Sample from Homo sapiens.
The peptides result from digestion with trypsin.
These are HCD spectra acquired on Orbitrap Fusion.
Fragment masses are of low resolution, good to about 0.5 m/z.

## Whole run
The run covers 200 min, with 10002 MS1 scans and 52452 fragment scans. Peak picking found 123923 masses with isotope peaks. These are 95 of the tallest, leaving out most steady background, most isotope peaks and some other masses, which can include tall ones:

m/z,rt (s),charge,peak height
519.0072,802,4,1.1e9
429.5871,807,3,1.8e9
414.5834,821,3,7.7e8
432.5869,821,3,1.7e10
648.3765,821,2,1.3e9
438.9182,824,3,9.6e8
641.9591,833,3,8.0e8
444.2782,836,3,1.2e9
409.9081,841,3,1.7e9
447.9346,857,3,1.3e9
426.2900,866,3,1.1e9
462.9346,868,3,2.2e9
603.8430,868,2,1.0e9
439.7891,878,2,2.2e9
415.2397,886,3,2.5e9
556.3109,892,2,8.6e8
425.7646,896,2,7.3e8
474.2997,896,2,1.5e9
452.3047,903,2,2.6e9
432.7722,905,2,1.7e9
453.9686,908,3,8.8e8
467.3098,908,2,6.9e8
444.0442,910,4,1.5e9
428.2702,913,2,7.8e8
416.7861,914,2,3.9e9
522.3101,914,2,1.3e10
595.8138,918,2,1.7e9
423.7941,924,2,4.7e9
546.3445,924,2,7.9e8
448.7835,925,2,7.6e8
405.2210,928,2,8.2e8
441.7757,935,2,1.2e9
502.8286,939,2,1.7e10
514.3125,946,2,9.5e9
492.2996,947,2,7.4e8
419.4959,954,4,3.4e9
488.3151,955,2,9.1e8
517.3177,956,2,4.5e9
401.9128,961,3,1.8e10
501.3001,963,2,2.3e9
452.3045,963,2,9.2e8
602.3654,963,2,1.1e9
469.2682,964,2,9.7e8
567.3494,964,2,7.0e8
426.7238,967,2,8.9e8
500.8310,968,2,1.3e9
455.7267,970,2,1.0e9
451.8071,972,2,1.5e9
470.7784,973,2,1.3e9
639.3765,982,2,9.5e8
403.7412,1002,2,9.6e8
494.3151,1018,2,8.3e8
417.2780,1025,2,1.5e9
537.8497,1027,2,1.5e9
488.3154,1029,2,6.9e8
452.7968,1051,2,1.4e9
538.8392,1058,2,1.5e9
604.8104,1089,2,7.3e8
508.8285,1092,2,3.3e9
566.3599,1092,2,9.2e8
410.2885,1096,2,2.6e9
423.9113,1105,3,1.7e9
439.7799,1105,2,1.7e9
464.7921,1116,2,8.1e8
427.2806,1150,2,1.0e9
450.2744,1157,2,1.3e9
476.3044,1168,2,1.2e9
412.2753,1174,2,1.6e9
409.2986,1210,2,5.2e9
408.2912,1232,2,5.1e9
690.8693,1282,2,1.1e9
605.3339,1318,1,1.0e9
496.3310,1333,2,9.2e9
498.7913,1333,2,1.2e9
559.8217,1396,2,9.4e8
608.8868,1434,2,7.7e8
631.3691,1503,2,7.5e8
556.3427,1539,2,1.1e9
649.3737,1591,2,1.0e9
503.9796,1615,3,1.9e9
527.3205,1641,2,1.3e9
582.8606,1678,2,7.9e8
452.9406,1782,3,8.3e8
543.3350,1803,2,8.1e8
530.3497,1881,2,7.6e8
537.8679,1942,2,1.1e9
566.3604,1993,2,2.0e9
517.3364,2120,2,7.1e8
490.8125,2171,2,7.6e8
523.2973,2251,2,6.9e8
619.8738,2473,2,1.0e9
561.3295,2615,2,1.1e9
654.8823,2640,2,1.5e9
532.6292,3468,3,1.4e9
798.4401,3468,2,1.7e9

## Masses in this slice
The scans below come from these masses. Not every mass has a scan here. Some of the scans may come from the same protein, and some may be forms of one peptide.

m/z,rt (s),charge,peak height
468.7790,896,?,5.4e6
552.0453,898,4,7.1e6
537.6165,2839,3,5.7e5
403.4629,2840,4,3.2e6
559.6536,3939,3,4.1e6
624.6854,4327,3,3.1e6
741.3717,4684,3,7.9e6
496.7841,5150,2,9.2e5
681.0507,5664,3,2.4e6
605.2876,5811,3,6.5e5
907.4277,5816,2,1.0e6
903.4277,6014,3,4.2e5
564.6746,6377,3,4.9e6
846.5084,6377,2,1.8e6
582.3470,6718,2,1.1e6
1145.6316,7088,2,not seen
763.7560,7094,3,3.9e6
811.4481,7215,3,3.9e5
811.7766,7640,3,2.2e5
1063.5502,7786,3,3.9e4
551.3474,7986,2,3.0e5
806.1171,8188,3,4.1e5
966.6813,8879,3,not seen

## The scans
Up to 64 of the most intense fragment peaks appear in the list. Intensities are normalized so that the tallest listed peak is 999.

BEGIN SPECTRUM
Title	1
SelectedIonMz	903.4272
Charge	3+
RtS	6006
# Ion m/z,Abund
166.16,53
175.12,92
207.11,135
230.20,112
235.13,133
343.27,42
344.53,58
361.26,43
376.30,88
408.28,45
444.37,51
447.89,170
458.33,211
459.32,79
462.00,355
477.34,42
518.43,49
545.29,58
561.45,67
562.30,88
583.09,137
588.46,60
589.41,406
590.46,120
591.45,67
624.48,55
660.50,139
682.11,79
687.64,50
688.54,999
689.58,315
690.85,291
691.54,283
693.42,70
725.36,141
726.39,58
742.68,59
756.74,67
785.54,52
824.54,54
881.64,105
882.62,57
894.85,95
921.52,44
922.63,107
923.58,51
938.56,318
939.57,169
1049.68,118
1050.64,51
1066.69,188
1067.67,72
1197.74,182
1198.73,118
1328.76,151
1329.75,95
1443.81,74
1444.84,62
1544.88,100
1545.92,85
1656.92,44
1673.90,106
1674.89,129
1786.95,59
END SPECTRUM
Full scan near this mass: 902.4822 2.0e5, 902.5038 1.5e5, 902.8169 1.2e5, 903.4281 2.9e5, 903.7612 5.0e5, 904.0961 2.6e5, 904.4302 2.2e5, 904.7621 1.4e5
Peak annotations: {"y1 +R": 175.12, "y3 +GE": 361.26, "y6 +GSG": 562.30, "y7 +Y": 725.36, "y8 +V": 824.54, "y9 +G": 881.64, "y10 +G": 938.56, "y11 +Q": 1066.69, "y12 +M": 1197.74, "y13 +M": 1328.76, "y14 +D": 1443.81, "y15 +T": 1544.88, "y16 +E": 1673.90, "y17 +L": 1786.95, "b2 +(+229.16)-LD": 458.33, "b3 +M": 589.41, "b4 +V": 688.54, "b5 +P": 785.54, "b6 +H": 922.63, "b6²⁺": 462.00, "b7²⁺ +L": 518.43, "b8²⁺ +E": 583.09, "b10²⁺ +TD": 690.85, "b11²⁺ +M": 756.74, "y6-NH3": 545.29, "y10-NH3": 921.52, "y11-NH3": 1049.68, "a3": 561.45, "a4": 660.50, "b2 isotope": 459.32, "b3 isotope": 590.46, "b4 isotope": 689.58, "y7 isotope": 726.39, "y9 isotope": 882.62, "b6 isotope": 923.58, "y10 isotope": 939.57, "y11-NH3 isotope": 1050.64, "y11 isotope": 1067.67, "y12 isotope": 1198.73, "y13 isotope": 1329.75, "y14 isotope": 1444.84, "y15 isotope": 1545.92, "y16 isotope": 1674.89}
Hits:
1. (+229.16)-LDMVPHLETDMMQGGVYGSGGER - 0.99

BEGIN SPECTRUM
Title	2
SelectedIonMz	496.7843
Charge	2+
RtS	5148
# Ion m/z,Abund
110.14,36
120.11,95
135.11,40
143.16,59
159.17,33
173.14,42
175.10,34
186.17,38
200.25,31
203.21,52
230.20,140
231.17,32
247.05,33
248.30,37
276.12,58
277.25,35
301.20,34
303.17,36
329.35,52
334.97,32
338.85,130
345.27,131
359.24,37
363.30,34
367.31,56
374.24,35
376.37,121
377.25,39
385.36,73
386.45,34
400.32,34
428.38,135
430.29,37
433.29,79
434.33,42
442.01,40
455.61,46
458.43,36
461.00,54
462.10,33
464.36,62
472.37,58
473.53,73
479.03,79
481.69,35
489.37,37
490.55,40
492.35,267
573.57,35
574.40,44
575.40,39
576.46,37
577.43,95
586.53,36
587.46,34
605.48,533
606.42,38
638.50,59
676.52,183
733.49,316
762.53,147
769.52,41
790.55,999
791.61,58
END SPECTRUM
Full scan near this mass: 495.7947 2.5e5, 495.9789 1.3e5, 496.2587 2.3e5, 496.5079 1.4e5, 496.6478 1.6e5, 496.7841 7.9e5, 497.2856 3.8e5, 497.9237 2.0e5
Peak annotations: {"y2 +IA": 203.21, "b1 +(+229.16)-D": 345.27, "b2 +F": 492.35, "b3 +L": 605.48, "b4 +A": 676.52, "b5 +G": 733.49, "b6 +G": 790.55, "a2": 464.36, "a3": 577.43, "a6": 762.53, "immonium F": 120.11, "b3 isotope": 606.42, "b6 isotope": 791.61}
Hits:
1. (+229.16)-DFLAGGIA - 0.99

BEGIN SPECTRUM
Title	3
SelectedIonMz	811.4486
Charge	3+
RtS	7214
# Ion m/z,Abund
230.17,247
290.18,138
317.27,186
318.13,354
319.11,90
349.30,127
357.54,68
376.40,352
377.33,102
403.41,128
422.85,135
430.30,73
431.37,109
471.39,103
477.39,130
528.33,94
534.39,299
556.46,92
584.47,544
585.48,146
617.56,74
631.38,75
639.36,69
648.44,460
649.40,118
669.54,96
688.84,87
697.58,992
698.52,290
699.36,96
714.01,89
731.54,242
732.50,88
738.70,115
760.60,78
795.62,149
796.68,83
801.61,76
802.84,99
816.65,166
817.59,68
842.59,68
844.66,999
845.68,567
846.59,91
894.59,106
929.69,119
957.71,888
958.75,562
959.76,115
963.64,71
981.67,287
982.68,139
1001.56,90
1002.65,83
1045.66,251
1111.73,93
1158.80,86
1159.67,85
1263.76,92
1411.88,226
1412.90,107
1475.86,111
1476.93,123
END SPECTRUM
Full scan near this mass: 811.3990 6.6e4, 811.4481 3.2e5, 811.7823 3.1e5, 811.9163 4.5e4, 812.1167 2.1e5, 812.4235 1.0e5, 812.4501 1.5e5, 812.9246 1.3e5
Peak annotations: {"y1 +K(+229.16)": 376.40, "y2 +T": 477.39, "y3 +G": 534.39, "y4 +N": 648.44, "y5 +M(+15.99)": 795.62, "y7 +SY": 1045.66, "y8 +L": 1158.80, "y11 +PGY": 1475.86, "y11²⁺": 738.70, "y15²⁺": 981.67, "b1 +(+229.16)-S": 317.27, "b3 +PG": 471.39, "b4 +I": 584.47, "b5 +I": 697.58, "b6 +F": 844.66, "b6²⁺": 422.85, "b7 +I": 957.71, "b9 +PG": 1111.73, "y4-NH3": 631.38, "a5": 669.54, "a6": 816.65, "a7": 929.69, "b9²⁺ or a4": 556.46, "y1 isotope": 377.33, "b4 isotope": 585.48, "y4 isotope": 649.40, "b5 isotope": 698.52, "y5 isotope": 796.68, "b6 isotope": 845.68, "b7 isotope": 958.75, "y11 isotope": 1476.93}
Hits:
1. (+229.16)-SPGIIFIPGYLSYM(+15.99)NGTK(+229.16) - 0.99

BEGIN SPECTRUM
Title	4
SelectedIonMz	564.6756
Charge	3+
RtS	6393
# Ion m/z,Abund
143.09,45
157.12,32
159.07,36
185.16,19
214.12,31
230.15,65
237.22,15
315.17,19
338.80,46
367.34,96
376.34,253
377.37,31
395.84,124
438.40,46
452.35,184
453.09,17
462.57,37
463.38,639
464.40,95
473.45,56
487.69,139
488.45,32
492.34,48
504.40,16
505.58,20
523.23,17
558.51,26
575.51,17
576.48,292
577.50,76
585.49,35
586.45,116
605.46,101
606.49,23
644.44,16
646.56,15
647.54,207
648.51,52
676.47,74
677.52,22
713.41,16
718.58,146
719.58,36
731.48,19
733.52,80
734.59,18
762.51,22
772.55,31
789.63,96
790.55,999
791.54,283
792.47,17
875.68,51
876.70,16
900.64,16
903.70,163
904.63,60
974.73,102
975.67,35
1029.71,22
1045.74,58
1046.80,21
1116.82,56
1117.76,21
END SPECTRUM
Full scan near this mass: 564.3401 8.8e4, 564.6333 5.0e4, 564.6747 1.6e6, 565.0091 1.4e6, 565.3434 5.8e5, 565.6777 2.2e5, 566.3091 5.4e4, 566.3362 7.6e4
Against scan 2, this peptide measures about 699.45 Da heavier. The peaks in common include scan 2's b2, b3, b4, b5 and b6.
Peak annotations: {"y1 +K(+229.16)": 376.34, "y2 +S": 463.38, "y3 +I": 576.48, "y4 +A": 647.54, "y5 +A": 718.58, "y6 +A": 789.63, "b2 +(+229.16)-DF": 492.34, "b3 +L": 605.46, "b4 +A": 676.47, "b5 +G": 733.52, "b5²⁺": 367.34, "b6 +G": 790.55, "b7 +I": 903.70, "b8 +A": 974.73, "b8²⁺": 487.69, "b9 +A": 1045.74, "b10 +A": 1116.82, "y3-H2O": 558.51, "y1 isotope": 377.37, "b4 isotope": 677.52, "y5 isotope": 719.58, "b5 isotope": 734.59, "b6 isotope": 791.54, "b7 isotope": 904.63, "b8 isotope": 975.67, "b9 isotope": 1046.80, "b10 isotope": 1117.76}
Hits:
1. (+229.16)-DFLAGGIAAAISK(+229.16) - 0.99

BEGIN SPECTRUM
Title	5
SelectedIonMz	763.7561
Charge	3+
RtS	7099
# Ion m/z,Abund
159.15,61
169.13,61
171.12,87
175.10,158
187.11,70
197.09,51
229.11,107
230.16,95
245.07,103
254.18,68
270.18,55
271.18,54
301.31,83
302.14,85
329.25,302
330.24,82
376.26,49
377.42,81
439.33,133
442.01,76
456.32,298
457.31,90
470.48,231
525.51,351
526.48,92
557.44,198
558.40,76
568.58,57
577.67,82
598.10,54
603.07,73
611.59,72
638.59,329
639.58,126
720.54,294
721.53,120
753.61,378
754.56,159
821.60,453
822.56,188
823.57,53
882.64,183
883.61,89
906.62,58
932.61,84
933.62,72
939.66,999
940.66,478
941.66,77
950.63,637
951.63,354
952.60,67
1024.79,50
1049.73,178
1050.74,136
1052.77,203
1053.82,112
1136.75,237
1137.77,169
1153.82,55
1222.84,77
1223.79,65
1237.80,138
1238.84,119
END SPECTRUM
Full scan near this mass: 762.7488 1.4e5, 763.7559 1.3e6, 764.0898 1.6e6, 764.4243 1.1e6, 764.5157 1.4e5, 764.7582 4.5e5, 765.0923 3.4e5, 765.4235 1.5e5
Peak annotations: {"y1 +R": 175.10, "y4 +PAI": 456.32, "y5 +T": 557.44, "y6 +Y": 720.54, "y7 +T": 821.60, "y8 +E": 950.63, "y9 +V": 1049.73, "y10 +S": 1136.75, "y11 +T": 1237.80, "b1 +(+229.16)-V": 329.25, "b4 +PVL": 638.59, "b5 +D": 753.61, "b5²⁺": 377.42, "b6 +E": 882.64, "b7 +G": 939.66, "b7²⁺": 470.48, "b8 +L": 1052.77, "b9 +T": 1153.82, "b9²⁺": 577.67, "y4-NH3": 439.33, "b9-H2O²⁺": 568.58, "b10-H2O": 1222.84, "a1": 301.31, "a8": 1024.79, "b3 or y9²⁺": 525.51, "y17²⁺ or y8-H2O": 932.61, "y4 isotope": 457.31, "y5 isotope": 558.40, "b4 isotope": 639.58, "y6 isotope": 721.53, "b5 isotope": 754.56, "y7 isotope": 822.56, "b6 isotope": 883.61, "b7 isotope": 940.66, "y8 isotope": 951.63, "y9 isotope": 1050.74, "b8 isotope": 1053.82, "y10 isotope": 1137.77, "b10-H2O isotope": 1223.79, "y11 isotope": 1238.84}
Hits:
1. (+229.16)-VPVLDEGLTSVETYTPAIR - 0.99

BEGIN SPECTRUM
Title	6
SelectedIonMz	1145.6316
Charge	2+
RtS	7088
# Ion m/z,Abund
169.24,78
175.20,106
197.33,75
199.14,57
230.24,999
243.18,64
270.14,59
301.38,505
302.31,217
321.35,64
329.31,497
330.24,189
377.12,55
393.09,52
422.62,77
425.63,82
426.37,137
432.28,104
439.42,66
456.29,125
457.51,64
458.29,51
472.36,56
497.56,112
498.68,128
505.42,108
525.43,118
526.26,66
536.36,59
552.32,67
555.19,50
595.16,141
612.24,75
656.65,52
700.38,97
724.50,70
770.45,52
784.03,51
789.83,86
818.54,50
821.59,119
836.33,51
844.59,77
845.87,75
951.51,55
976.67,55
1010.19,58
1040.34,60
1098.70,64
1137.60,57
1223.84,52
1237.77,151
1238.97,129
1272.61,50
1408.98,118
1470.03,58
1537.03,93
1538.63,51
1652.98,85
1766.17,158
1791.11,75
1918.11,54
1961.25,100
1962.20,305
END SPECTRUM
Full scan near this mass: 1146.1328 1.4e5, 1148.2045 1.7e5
Peak annotations: {"y1 +R": 175.20, "y4 +PAI": 456.29, "y7 +TYT": 821.59, "y11": 1237.77, "y14 +EGL": 1537.03, "y18": 1961.25, "b1 +(+229.16)-V": 329.31, "b2 +P": 426.37, "b3 +V": 525.43, "y2-H2O": 270.14, "y4-NH3": 439.42, "a1": 301.38, "a3": 497.56, "y11 isotope": 1238.97}
Hits:
1. (+229.16)-VPVLDEGLTSVETYTPAIR isolated at M+1 - 0.80

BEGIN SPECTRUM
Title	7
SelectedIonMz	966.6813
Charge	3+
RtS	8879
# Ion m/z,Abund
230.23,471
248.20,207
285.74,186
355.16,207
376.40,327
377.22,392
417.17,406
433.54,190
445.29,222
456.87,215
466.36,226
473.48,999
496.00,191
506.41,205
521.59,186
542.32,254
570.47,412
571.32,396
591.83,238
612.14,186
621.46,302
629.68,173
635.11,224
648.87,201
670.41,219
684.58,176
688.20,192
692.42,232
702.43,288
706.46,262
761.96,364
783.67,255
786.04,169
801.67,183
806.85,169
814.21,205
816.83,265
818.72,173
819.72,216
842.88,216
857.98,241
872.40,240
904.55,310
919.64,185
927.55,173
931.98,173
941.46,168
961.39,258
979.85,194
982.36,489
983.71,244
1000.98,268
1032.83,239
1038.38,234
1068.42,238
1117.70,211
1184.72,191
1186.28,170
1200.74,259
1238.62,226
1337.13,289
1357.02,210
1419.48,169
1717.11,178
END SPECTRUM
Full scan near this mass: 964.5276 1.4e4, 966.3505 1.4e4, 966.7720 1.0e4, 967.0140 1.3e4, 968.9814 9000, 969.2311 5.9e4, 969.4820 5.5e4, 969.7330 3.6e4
Peak annotations: none
Hits: not identified

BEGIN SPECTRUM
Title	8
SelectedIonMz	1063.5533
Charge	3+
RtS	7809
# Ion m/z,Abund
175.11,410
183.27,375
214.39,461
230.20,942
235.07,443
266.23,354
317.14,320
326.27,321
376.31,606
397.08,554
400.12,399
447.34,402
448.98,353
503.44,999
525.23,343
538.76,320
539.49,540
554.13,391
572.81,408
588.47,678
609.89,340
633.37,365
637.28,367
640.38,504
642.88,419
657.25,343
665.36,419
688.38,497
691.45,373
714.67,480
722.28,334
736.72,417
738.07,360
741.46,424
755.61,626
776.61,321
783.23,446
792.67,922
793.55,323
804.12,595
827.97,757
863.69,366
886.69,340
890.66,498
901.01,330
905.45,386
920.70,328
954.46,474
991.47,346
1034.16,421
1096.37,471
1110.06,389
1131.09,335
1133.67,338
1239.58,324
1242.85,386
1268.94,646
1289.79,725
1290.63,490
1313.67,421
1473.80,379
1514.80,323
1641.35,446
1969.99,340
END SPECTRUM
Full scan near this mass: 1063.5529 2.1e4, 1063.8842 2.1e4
Peak annotations: {"y1 +R": 175.11, "y7": 691.45, "y8 +T": 792.67, "y9 +L": 905.45, "y12 +SSY": 1242.85, "y13 +A": 1313.67, "y14²⁺ +N": 714.67, "y15 +S": 1514.80, "y20": 1969.99, "b1 +(+229.16)-S": 317.14, "b4 +GTI": 588.47, "b6 +ST": 776.61, "b7 +S": 863.69, "b13": 1289.79, "b15 +AL": 1473.80, "a3": 447.34, "b13 isotope": 1290.63}
Hits:
1. (+229.16)-SGTISTSAAAAAAALEASNASSYLTSASSLAR isolated at M+1 - 0.98

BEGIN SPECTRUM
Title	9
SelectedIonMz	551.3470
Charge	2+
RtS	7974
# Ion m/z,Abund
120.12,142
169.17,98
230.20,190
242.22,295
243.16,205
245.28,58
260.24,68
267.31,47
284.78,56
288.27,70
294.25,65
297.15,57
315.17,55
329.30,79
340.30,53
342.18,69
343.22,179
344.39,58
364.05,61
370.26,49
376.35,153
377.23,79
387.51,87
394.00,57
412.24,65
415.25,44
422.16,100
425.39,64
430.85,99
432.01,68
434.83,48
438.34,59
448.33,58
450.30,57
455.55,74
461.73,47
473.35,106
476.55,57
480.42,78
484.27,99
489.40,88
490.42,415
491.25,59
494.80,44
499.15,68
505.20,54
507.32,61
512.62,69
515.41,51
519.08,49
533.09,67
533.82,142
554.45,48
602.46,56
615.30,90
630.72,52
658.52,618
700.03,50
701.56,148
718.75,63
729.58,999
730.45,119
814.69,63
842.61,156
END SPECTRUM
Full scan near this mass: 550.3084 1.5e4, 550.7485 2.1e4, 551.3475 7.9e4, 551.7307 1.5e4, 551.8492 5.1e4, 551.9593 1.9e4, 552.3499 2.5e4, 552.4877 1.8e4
Peak annotations: {"y2 +QL": 260.24, "y5 +AAL": 515.41, "b1 +(+229.16)-I": 343.22, "b2 +F": 490.42, "b4 +PA": 658.52, "b5 +A": 729.58, "b6 +L": 842.61, "y2-H2O": 242.22, "b2-NH3": 473.35, "a5": 701.56, "immonium F": 120.12, "b2 isotope": 491.25, "b5 isotope": 730.45}
Hits:
1. (+229.16)-IFPAALQL - 0.99

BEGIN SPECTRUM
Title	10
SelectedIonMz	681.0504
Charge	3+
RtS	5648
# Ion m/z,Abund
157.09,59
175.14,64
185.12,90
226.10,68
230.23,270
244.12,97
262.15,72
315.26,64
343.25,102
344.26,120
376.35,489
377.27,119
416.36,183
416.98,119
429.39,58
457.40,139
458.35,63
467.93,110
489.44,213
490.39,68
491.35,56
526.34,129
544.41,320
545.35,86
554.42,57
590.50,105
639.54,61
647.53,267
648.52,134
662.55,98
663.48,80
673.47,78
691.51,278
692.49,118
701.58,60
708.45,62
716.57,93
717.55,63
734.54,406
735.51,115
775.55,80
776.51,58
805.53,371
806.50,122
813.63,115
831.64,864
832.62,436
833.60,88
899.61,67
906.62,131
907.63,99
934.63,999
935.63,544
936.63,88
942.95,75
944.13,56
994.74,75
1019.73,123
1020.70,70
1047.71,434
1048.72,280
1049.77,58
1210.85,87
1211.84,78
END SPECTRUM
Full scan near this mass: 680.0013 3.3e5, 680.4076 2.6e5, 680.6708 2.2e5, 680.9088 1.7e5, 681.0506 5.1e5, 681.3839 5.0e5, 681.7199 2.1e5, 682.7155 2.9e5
Peak annotations: {"y1 +K(+229.16)": 376.35, "y2 +L": 489.44, "y3 +T": 590.50, "y4 +G": 647.53, "y5 +S": 734.54, "y6 +P": 831.64, "y6²⁺": 416.36, "y7 +Y": 994.74, "y8²⁺ +L": 554.42, "b1 +(+229.16)-N": 344.26, "b2 +L": 457.40, "b3 +S": 544.41, "b4 +F": 691.51, "b5 +N": 805.53, "b6 +E": 934.63, "b6²⁺": 467.93, "b7 +L": 1047.71, "b8 +Y": 1210.85, "y5-H2O": 716.57, "y6-H2O": 813.63, "b3-H2O": 526.34, "b4-H2O": 673.47, "a2": 429.39, "a6": 906.62, "y1 isotope": 377.27, "y2 isotope": 490.39, "b3 isotope": 545.35, "y4 isotope": 648.52, "b4 isotope": 692.49, "y5 isotope": 735.51, "b5 isotope": 806.50, "y6 isotope": 832.62, "b6 isotope": 935.63, "b7 isotope": 1048.72, "b8 isotope": 1211.84}
Hits:
1. (+229.16)-NLSFNELYPSGTLK(+229.16) - 0.99

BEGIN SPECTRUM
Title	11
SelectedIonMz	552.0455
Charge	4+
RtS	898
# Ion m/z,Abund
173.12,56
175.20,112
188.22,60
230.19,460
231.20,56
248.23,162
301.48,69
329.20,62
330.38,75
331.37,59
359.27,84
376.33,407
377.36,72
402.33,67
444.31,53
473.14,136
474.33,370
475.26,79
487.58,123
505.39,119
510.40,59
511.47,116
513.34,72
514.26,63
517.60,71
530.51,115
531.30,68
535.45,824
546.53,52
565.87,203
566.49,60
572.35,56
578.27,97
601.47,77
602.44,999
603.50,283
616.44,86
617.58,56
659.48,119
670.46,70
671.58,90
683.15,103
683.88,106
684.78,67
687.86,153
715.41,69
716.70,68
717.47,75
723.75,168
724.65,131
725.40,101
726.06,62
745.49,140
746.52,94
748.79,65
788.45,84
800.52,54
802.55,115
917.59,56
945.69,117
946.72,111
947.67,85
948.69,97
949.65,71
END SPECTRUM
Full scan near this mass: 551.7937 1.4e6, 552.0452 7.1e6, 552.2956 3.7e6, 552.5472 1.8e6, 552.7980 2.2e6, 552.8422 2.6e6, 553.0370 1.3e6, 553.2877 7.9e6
Peak annotations: {"y1 +K(+229.16)": 376.33, "y2 +E": 505.39, "y3 +P": 602.44, "y4 +D": 717.47, "y11³⁺": 578.27, "y12³⁺ +D": 616.44, "b2 +(+229.16)-ED": 474.33, "b10²⁺": 802.55, "b10³⁺": 535.45, "b3-H2O": 513.34, "b4-NH3": 670.46, "b8-H2O²⁺": 671.58, "a4": 659.48, "a5": 788.45, "y1 isotope": 377.36, "b2 isotope": 475.26, "y3 isotope": 603.50}
Hits:
1. (+229.16)-EDGREEGK(+229.16)EDPEK(+229.16) - 0.99

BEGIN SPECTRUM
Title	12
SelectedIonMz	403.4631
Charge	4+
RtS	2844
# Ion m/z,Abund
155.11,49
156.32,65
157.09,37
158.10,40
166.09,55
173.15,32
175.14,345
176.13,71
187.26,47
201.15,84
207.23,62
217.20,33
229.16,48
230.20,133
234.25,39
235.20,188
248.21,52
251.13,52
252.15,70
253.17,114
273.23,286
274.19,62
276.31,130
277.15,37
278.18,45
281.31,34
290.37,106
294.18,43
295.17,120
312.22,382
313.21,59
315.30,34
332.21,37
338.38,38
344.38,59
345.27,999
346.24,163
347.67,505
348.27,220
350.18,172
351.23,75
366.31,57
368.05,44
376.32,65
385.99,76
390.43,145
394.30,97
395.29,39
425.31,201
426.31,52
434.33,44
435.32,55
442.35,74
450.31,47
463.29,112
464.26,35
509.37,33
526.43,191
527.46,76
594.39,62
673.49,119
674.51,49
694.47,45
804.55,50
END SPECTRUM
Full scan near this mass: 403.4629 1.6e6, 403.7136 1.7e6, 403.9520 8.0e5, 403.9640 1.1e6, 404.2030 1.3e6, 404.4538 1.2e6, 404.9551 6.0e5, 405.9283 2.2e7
Peak annotations: {"y1 +R": 175.14, "y2 +H": 312.22, "y3 +I": 425.31, "y4 +T": 526.43, "y5 +F": 673.49, "y6 +M": 804.55, "b1 +(+229.16)-D": 345.27, "b2 +P": 442.35, "b3²⁺ +H": 290.37, "b4 +D": 694.47, "b4²⁺": 347.67, "y2-H2O": 294.18, "y2-NH3": 295.17, "y4-NH3": 509.37, "y3 isotope": 426.31, "y4 isotope": 527.46, "y5 isotope": 674.51}
Hits:
1. (+229.16)-DPHDLMFTIHR - 0.99

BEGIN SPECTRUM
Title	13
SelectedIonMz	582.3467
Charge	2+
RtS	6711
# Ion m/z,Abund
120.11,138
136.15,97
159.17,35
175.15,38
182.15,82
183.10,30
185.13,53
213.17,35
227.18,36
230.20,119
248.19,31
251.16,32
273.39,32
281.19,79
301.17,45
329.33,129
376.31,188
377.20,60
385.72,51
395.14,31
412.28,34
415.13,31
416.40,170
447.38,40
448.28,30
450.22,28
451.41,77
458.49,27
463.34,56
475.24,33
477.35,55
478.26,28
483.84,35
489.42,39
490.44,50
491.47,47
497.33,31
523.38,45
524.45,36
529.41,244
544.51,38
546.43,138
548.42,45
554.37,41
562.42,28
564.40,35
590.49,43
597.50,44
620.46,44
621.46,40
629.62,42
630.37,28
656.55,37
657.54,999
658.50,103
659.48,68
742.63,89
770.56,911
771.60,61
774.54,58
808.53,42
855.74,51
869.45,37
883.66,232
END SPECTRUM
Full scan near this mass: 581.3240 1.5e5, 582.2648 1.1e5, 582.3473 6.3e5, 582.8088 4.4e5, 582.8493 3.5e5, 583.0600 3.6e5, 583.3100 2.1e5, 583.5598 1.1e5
Peak annotations: {"y1 +Y": 182.15, "y2 +V": 281.19, "b2 +(+229.16)-AD": 416.40, "b3 +I": 529.41, "b4 +Q": 657.54, "b5 +L": 770.56, "b6 +L": 883.66, "y3-H2O": 376.31, "y4-H2O": 489.42, "a1": 273.39, "a5": 742.63, "immonium Y": 136.15, "y3-H2O isotope": 377.20, "b4 isotope": 658.50, "b5 isotope": 771.60}
Hits:
1. (+229.16)-ADIQLLVY - 0.99

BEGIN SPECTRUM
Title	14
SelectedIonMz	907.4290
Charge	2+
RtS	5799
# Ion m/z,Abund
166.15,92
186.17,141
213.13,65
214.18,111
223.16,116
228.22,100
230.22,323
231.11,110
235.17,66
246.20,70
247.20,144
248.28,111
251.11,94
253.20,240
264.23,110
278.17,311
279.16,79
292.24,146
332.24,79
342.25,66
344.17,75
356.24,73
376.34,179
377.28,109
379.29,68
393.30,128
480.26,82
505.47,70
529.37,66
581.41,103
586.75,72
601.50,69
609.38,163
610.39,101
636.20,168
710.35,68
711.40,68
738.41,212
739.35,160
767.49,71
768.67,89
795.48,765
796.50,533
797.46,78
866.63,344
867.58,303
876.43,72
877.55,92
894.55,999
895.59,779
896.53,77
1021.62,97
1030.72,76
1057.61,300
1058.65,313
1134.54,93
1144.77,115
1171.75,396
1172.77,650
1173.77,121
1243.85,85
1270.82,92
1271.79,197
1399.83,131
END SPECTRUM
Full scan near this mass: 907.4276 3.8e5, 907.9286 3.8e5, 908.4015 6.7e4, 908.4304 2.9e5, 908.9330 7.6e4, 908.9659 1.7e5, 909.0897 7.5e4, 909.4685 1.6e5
Peak annotations: {"y1 +F": 166.15, "y2 +S": 253.20, "b1 +(+229.16)-Y": 393.30, "b2 +S": 480.26, "b3 +E": 609.38, "b4 +E": 738.41, "b5 +G": 795.48, "b6 +V": 894.55, "b7 +Y": 1057.61, "b8 +N": 1171.75, "b9 +V": 1270.82, "y2-H2O": 235.17, "b6-H2O": 876.43, "a3": 581.41, "a4": 710.35, "a5": 767.49}
Hits:
1. (+229.16)-YSEEGVYNVQYSF - 0.99

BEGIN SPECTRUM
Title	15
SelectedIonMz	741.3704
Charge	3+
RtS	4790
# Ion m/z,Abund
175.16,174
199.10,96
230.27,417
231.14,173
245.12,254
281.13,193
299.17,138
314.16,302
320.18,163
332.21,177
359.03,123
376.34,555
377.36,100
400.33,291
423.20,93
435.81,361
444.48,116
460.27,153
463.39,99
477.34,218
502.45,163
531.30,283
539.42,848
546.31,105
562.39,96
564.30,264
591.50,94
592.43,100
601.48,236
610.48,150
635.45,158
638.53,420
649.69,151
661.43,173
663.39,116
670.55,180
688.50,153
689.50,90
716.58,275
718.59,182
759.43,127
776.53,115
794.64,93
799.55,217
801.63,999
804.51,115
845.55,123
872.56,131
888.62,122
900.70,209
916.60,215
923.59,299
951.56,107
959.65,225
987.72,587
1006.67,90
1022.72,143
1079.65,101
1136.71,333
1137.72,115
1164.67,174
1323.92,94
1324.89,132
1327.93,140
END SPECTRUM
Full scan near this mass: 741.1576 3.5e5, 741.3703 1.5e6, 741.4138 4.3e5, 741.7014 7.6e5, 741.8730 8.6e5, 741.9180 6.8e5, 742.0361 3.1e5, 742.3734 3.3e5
Peak annotations: {"y1 +R": 175.16, "y5": 562.39, "y6 +V": 661.43, "y7 +D": 776.53, "y8 +F": 923.59, "y9 +V": 1022.72, "y10 +G": 1079.65, "y11 +G": 1136.71, "b4": 502.45, "b5 +V": 601.48, "b6 +D": 716.58, "b7 +T(+27.99)": 845.55, "b8 +A": 916.60, "b9 +A": 987.72, "y7-NH3": 759.43, "a6": 688.50, "a8": 888.62, "a9 or y20-H2O²⁺": 959.65, "y11 isotope": 1137.72}
Hits:
1. (+229.16)-GTGGVDT(+27.99)AAVGGVFDVSNADR - 0.90

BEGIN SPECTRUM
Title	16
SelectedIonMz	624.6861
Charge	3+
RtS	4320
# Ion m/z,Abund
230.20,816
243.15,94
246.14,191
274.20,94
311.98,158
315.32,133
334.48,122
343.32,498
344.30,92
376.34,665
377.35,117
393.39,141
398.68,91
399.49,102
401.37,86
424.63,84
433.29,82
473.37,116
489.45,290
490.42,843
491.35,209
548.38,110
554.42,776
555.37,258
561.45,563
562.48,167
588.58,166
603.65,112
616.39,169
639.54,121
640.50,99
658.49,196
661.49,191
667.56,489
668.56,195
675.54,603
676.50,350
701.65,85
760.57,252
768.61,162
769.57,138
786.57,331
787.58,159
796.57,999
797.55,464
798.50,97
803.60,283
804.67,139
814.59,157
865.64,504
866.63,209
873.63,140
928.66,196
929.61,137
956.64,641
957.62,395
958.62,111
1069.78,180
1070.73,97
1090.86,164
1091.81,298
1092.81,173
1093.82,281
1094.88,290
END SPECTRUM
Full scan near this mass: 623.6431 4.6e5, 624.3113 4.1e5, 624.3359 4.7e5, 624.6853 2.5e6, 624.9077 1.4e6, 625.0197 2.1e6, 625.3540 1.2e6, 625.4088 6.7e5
Peak annotations: {"y1 +K(+229.16)": 376.34, "y2 +N": 490.42, "y3 +A": 561.45, "y4 +N": 675.54, "y5 +Q": 803.60, "y8²⁺ +EC(+57.02)I": 603.65, "b1 +(+229.16)-L": 343.32, "b3 +PN": 554.42, "b4 +L": 667.56, "b5 +E": 796.57, "b6 +C(+57.02)": 956.64, "b7 +I": 1069.78, "y2-NH3": 473.37, "y4-NH3": 658.49, "y5-NH3": 786.57, "a1": 315.32, "a4": 639.54, "a5": 768.61, "y1 isotope": 377.35, "y2 isotope": 491.35, "b3 isotope": 555.37, "y3 isotope": 562.48, "b4 isotope": 668.56, "y4 isotope": 676.50, "y5-NH3 isotope": 787.58, "b5 isotope": 797.55, "y5 isotope": 804.67, "b6 isotope": 957.62, "b7 isotope": 1070.73}
Hits:
1. (+229.16)-LPNLEC(+57.02)IQNANK(+229.16) - 0.99

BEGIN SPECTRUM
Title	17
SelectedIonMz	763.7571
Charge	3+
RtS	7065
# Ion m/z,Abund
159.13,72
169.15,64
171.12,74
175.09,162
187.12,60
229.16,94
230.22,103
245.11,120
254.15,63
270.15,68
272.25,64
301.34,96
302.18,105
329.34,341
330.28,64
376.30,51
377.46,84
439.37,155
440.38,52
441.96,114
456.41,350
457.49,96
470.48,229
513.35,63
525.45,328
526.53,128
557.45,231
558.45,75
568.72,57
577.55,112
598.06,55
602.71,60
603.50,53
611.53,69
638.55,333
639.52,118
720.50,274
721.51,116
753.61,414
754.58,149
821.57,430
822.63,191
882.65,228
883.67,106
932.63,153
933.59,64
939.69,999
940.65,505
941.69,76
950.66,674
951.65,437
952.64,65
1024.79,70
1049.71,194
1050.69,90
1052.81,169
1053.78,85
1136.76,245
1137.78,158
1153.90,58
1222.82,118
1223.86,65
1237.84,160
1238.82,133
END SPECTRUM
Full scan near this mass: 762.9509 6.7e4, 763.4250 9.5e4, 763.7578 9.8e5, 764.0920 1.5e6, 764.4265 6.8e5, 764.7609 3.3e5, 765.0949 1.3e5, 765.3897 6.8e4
Same precursor as scan 5. The peaks in common include scan 5's y4, y5, y6, y7, y8, y9, y10 and y11.
Peak annotations: {"y4": 456.41, "y5 +T": 557.45, "y6 +Y": 720.50, "y7 +T": 821.57, "y8 +E": 950.66, "y9 +V": 1049.71, "y10 +S": 1136.76, "y11 +T": 1237.84, "b1 +(+229.16)-V": 329.34, "b4 +PVL": 638.55, "b5 +D": 753.61, "b5²⁺": 377.46, "b6 +E": 882.65, "b6²⁺": 441.96, "b7 +G": 939.69, "b7²⁺": 470.48, "b8 +L": 1052.81, "b9 +T": 1153.90, "b9²⁺": 577.55, "y4-NH3": 439.37, "b10-H2O": 1222.82, "a1": 301.34, "a8": 1024.79, "b3 or y9²⁺": 525.45, "y17²⁺ or y8-H2O": 932.63, "y4-NH3 isotope": 440.38, "y4 isotope": 457.49, "y5 isotope": 558.45, "b4 isotope": 639.52, "y6 isotope": 721.51, "b5 isotope": 754.58, "y7 isotope": 822.63, "b6 isotope": 883.67, "b7 isotope": 940.65, "y8 isotope": 951.65, "y9 isotope": 1050.69, "b8 isotope": 1053.78, "y10 isotope": 1137.78, "b10-H2O isotope": 1223.86, "y11 isotope": 1238.82}
Hits:
1. (+229.16)-VPVLDEGLTSVETYTPAIR - 0.99

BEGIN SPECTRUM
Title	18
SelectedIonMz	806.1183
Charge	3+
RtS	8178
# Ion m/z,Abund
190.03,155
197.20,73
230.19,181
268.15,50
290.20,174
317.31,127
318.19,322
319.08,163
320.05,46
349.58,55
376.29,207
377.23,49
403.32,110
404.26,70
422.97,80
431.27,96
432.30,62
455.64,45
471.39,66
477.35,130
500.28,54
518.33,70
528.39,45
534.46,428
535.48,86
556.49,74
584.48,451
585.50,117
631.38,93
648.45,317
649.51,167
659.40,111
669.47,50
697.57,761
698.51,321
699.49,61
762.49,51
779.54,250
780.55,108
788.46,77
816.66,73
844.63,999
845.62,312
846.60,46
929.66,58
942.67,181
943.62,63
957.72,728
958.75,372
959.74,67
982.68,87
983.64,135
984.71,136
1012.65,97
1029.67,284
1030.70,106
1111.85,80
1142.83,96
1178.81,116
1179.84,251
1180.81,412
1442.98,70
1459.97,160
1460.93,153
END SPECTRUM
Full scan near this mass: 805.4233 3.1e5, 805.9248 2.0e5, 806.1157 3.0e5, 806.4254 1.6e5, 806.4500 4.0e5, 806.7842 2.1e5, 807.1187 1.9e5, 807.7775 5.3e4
Against scan 3, this peptide measures about 15.99 Da lighter. The peaks in common include that scan's b6, b6²⁺, b7, b9, y1, y2, y3 and y4. Shifted by that mass: that scan's y5 to 779.54, y7 to 1029.67, y8 to 1142.83, y11 to 1459.97.
Peak annotations: {"y1 +K(+229.16)": 376.29, "y2 +T": 477.35, "y3 +G": 534.46, "y4 +N": 648.45, "y5 +M": 779.54, "y6 +Y": 942.67, "y7 +S": 1029.67, "y8 +L": 1142.83, "y11 +PGY": 1459.97, "b1 +(+229.16)-S": 317.31, "b3 +PG": 471.39, "b4 +I": 584.48, "b5 +I": 697.57, "b6 +F": 844.63, "b6²⁺": 422.97, "b7 +I": 957.72, "b9 +PG": 1111.85, "y4-NH3": 631.38, "y5-NH3": 762.49, "a5": 669.47, "a6": 816.66, "a7": 929.66, "y1 isotope": 377.23, "y3 isotope": 535.48, "b4 isotope": 585.50, "y4 isotope": 649.51, "b5 isotope": 698.51, "y5 isotope": 780.55, "b6 isotope": 845.62, "y6 isotope": 943.62, "b7 isotope": 958.75, "y7 isotope": 1030.70, "y11 isotope": 1460.93}
Hits:
1. (+229.16)-SPGIIFIPGYLSYMNGTK(+229.16) - 0.99

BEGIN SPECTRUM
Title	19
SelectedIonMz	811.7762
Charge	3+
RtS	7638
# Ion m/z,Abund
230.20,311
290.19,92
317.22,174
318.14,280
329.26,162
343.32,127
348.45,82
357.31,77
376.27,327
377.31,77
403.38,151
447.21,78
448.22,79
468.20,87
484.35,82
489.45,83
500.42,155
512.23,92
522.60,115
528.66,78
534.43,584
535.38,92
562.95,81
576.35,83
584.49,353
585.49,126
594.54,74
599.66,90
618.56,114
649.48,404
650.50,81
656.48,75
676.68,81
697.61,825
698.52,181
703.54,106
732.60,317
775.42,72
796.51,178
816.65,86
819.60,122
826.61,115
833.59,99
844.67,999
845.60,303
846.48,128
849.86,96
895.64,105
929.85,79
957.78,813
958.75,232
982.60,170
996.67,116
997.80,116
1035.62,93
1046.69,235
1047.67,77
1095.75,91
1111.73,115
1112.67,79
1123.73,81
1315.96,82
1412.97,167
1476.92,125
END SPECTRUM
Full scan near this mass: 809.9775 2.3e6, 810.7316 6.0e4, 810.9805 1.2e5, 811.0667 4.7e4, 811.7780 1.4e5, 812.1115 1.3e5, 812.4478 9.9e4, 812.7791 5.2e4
Against scan 3, the neutral mass is about 0.98 Da heavier. Shared peaks include scan 3's b1, b4, b5, b6, b7, b9, y1 and y3.
Peak annotations: {"y1 +K(+229.16)": 376.27, "y3 +GT": 534.43, "y4 +N(+0.98)": 649.48, "y5 +M(+15.99)": 796.51, "y7 +SY": 1046.69, "y11": 1476.92, "b1 +(+229.16)-S": 317.22, "b4 +PGI": 584.49, "b5 +I": 697.61, "b6 +F": 844.67, "b7 +I": 957.78, "b9 +PG": 1111.73, "b13²⁺": 819.60, "b6-H2O": 826.61, "a6": 816.65, "a7": 929.85, "y1 isotope": 377.31, "y3 isotope": 535.38, "b4 isotope": 585.49, "y4 isotope": 650.50, "b5 isotope": 698.52, "b6 isotope": 845.60, "b7 isotope": 958.75, "y7 isotope": 1047.67, "b9 isotope": 1112.67}
Hits:
1. (+229.16)-SPGIIFIPGYLSYM(+15.99)N(+0.98)GTK(+229.16) - 0.98

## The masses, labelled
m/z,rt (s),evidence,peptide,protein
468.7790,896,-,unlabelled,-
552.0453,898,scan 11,(+229.16)-EDGREEGK(+229.16)EDPEK(+229.16),AKAP8L
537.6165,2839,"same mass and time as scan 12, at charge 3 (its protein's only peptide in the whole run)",(+229.16)-DPHDLMFTIHR,CDH3 (rests on one peptide)
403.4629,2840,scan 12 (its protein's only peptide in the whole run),(+229.16)-DPHDLMFTIHR,CDH3 (rests on one peptide)
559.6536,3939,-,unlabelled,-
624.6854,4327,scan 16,(+229.16)-LPNLEC(+57.02)IQNANK(+229.16),UBR5
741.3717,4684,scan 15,(+229.16)-GTGGVDT(+27.99)AAVGGVFDVSNADR,CKB
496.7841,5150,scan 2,(+229.16)-DFLAGGIA,SLC25A6
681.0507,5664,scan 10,(+229.16)-NLSFNELYPSGTLK(+229.16),AHCTF1
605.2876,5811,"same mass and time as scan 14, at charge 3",(+229.16)-YSEEGVYNVQYSF,ABHD10
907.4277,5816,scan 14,(+229.16)-YSEEGVYNVQYSF,ABHD10
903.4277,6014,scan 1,(+229.16)-LDMVPHLETDMMQGGVYGSGGER,AKAP8L
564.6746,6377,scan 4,(+229.16)-DFLAGGIAAAISK(+229.16),SLC25A6
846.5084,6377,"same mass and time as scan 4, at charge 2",(+229.16)-DFLAGGIAAAISK(+229.16),SLC25A6
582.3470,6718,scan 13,(+229.16)-ADIQLLVY,ABHD10
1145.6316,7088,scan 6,(+229.16)-VPVLDEGLTSVETYTPAIR isolated at M+1 (uncertain),"AHCTF1, if the peptide is right"
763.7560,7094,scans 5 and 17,(+229.16)-VPVLDEGLTSVETYTPAIR,AHCTF1
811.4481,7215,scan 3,(+229.16)-SPGIIFIPGYLSYM(+15.99)NGTK(+229.16),ABHD10
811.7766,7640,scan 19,(+229.16)-SPGIIFIPGYLSYM(+15.99)N(+0.98)GTK(+229.16),ABHD10
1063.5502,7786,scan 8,(+229.16)-SGTISTSAAAAAAALEASNASSYLTSASSLAR isolated at M+1,UBR5
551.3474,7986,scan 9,(+229.16)-IFPAALQL,GART
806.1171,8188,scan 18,(+229.16)-SPGIIFIPGYLSYMNGTK(+229.16),ABHD10
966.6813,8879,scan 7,unlabelled,-

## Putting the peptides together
- Scans 1 and 11: 2 peptides of A-kinase anchor protein 8-like (AKAP8L, Q9ULX6). These scans cover residues 99-121 and 337-349 of its 646 residues.
- Scans 2 and 4: 2 peptides of ADP/ATP translocase 3 (SLC25A6, P12236). These scans cover residues 11-23 of its 298 residues.
- Scans 3, 13, 14, 18 and 19: 3 peptides of Palmitoyl-protein thioesterase ABHD10, mitochondrial (ABHD10, Q9NUJ1). These scans cover residues 75-92, 209-221 and 285-292 of its 306 residues.
- Scans 5, 10 and 17: 2 peptides of Protein ELYS (AHCTF1, Q8WYP5). These scans cover residues 1428-1446 and 1539-1552 of its 2266 residues. Scan 6 may belong here too.
- Scans 8 and 16: 2 peptides of E3 ubiquitin-protein ligase UBR5 (UBR5, O95071). These scans cover residues 1755-1786 and 2309-2320 of its 2799 residues.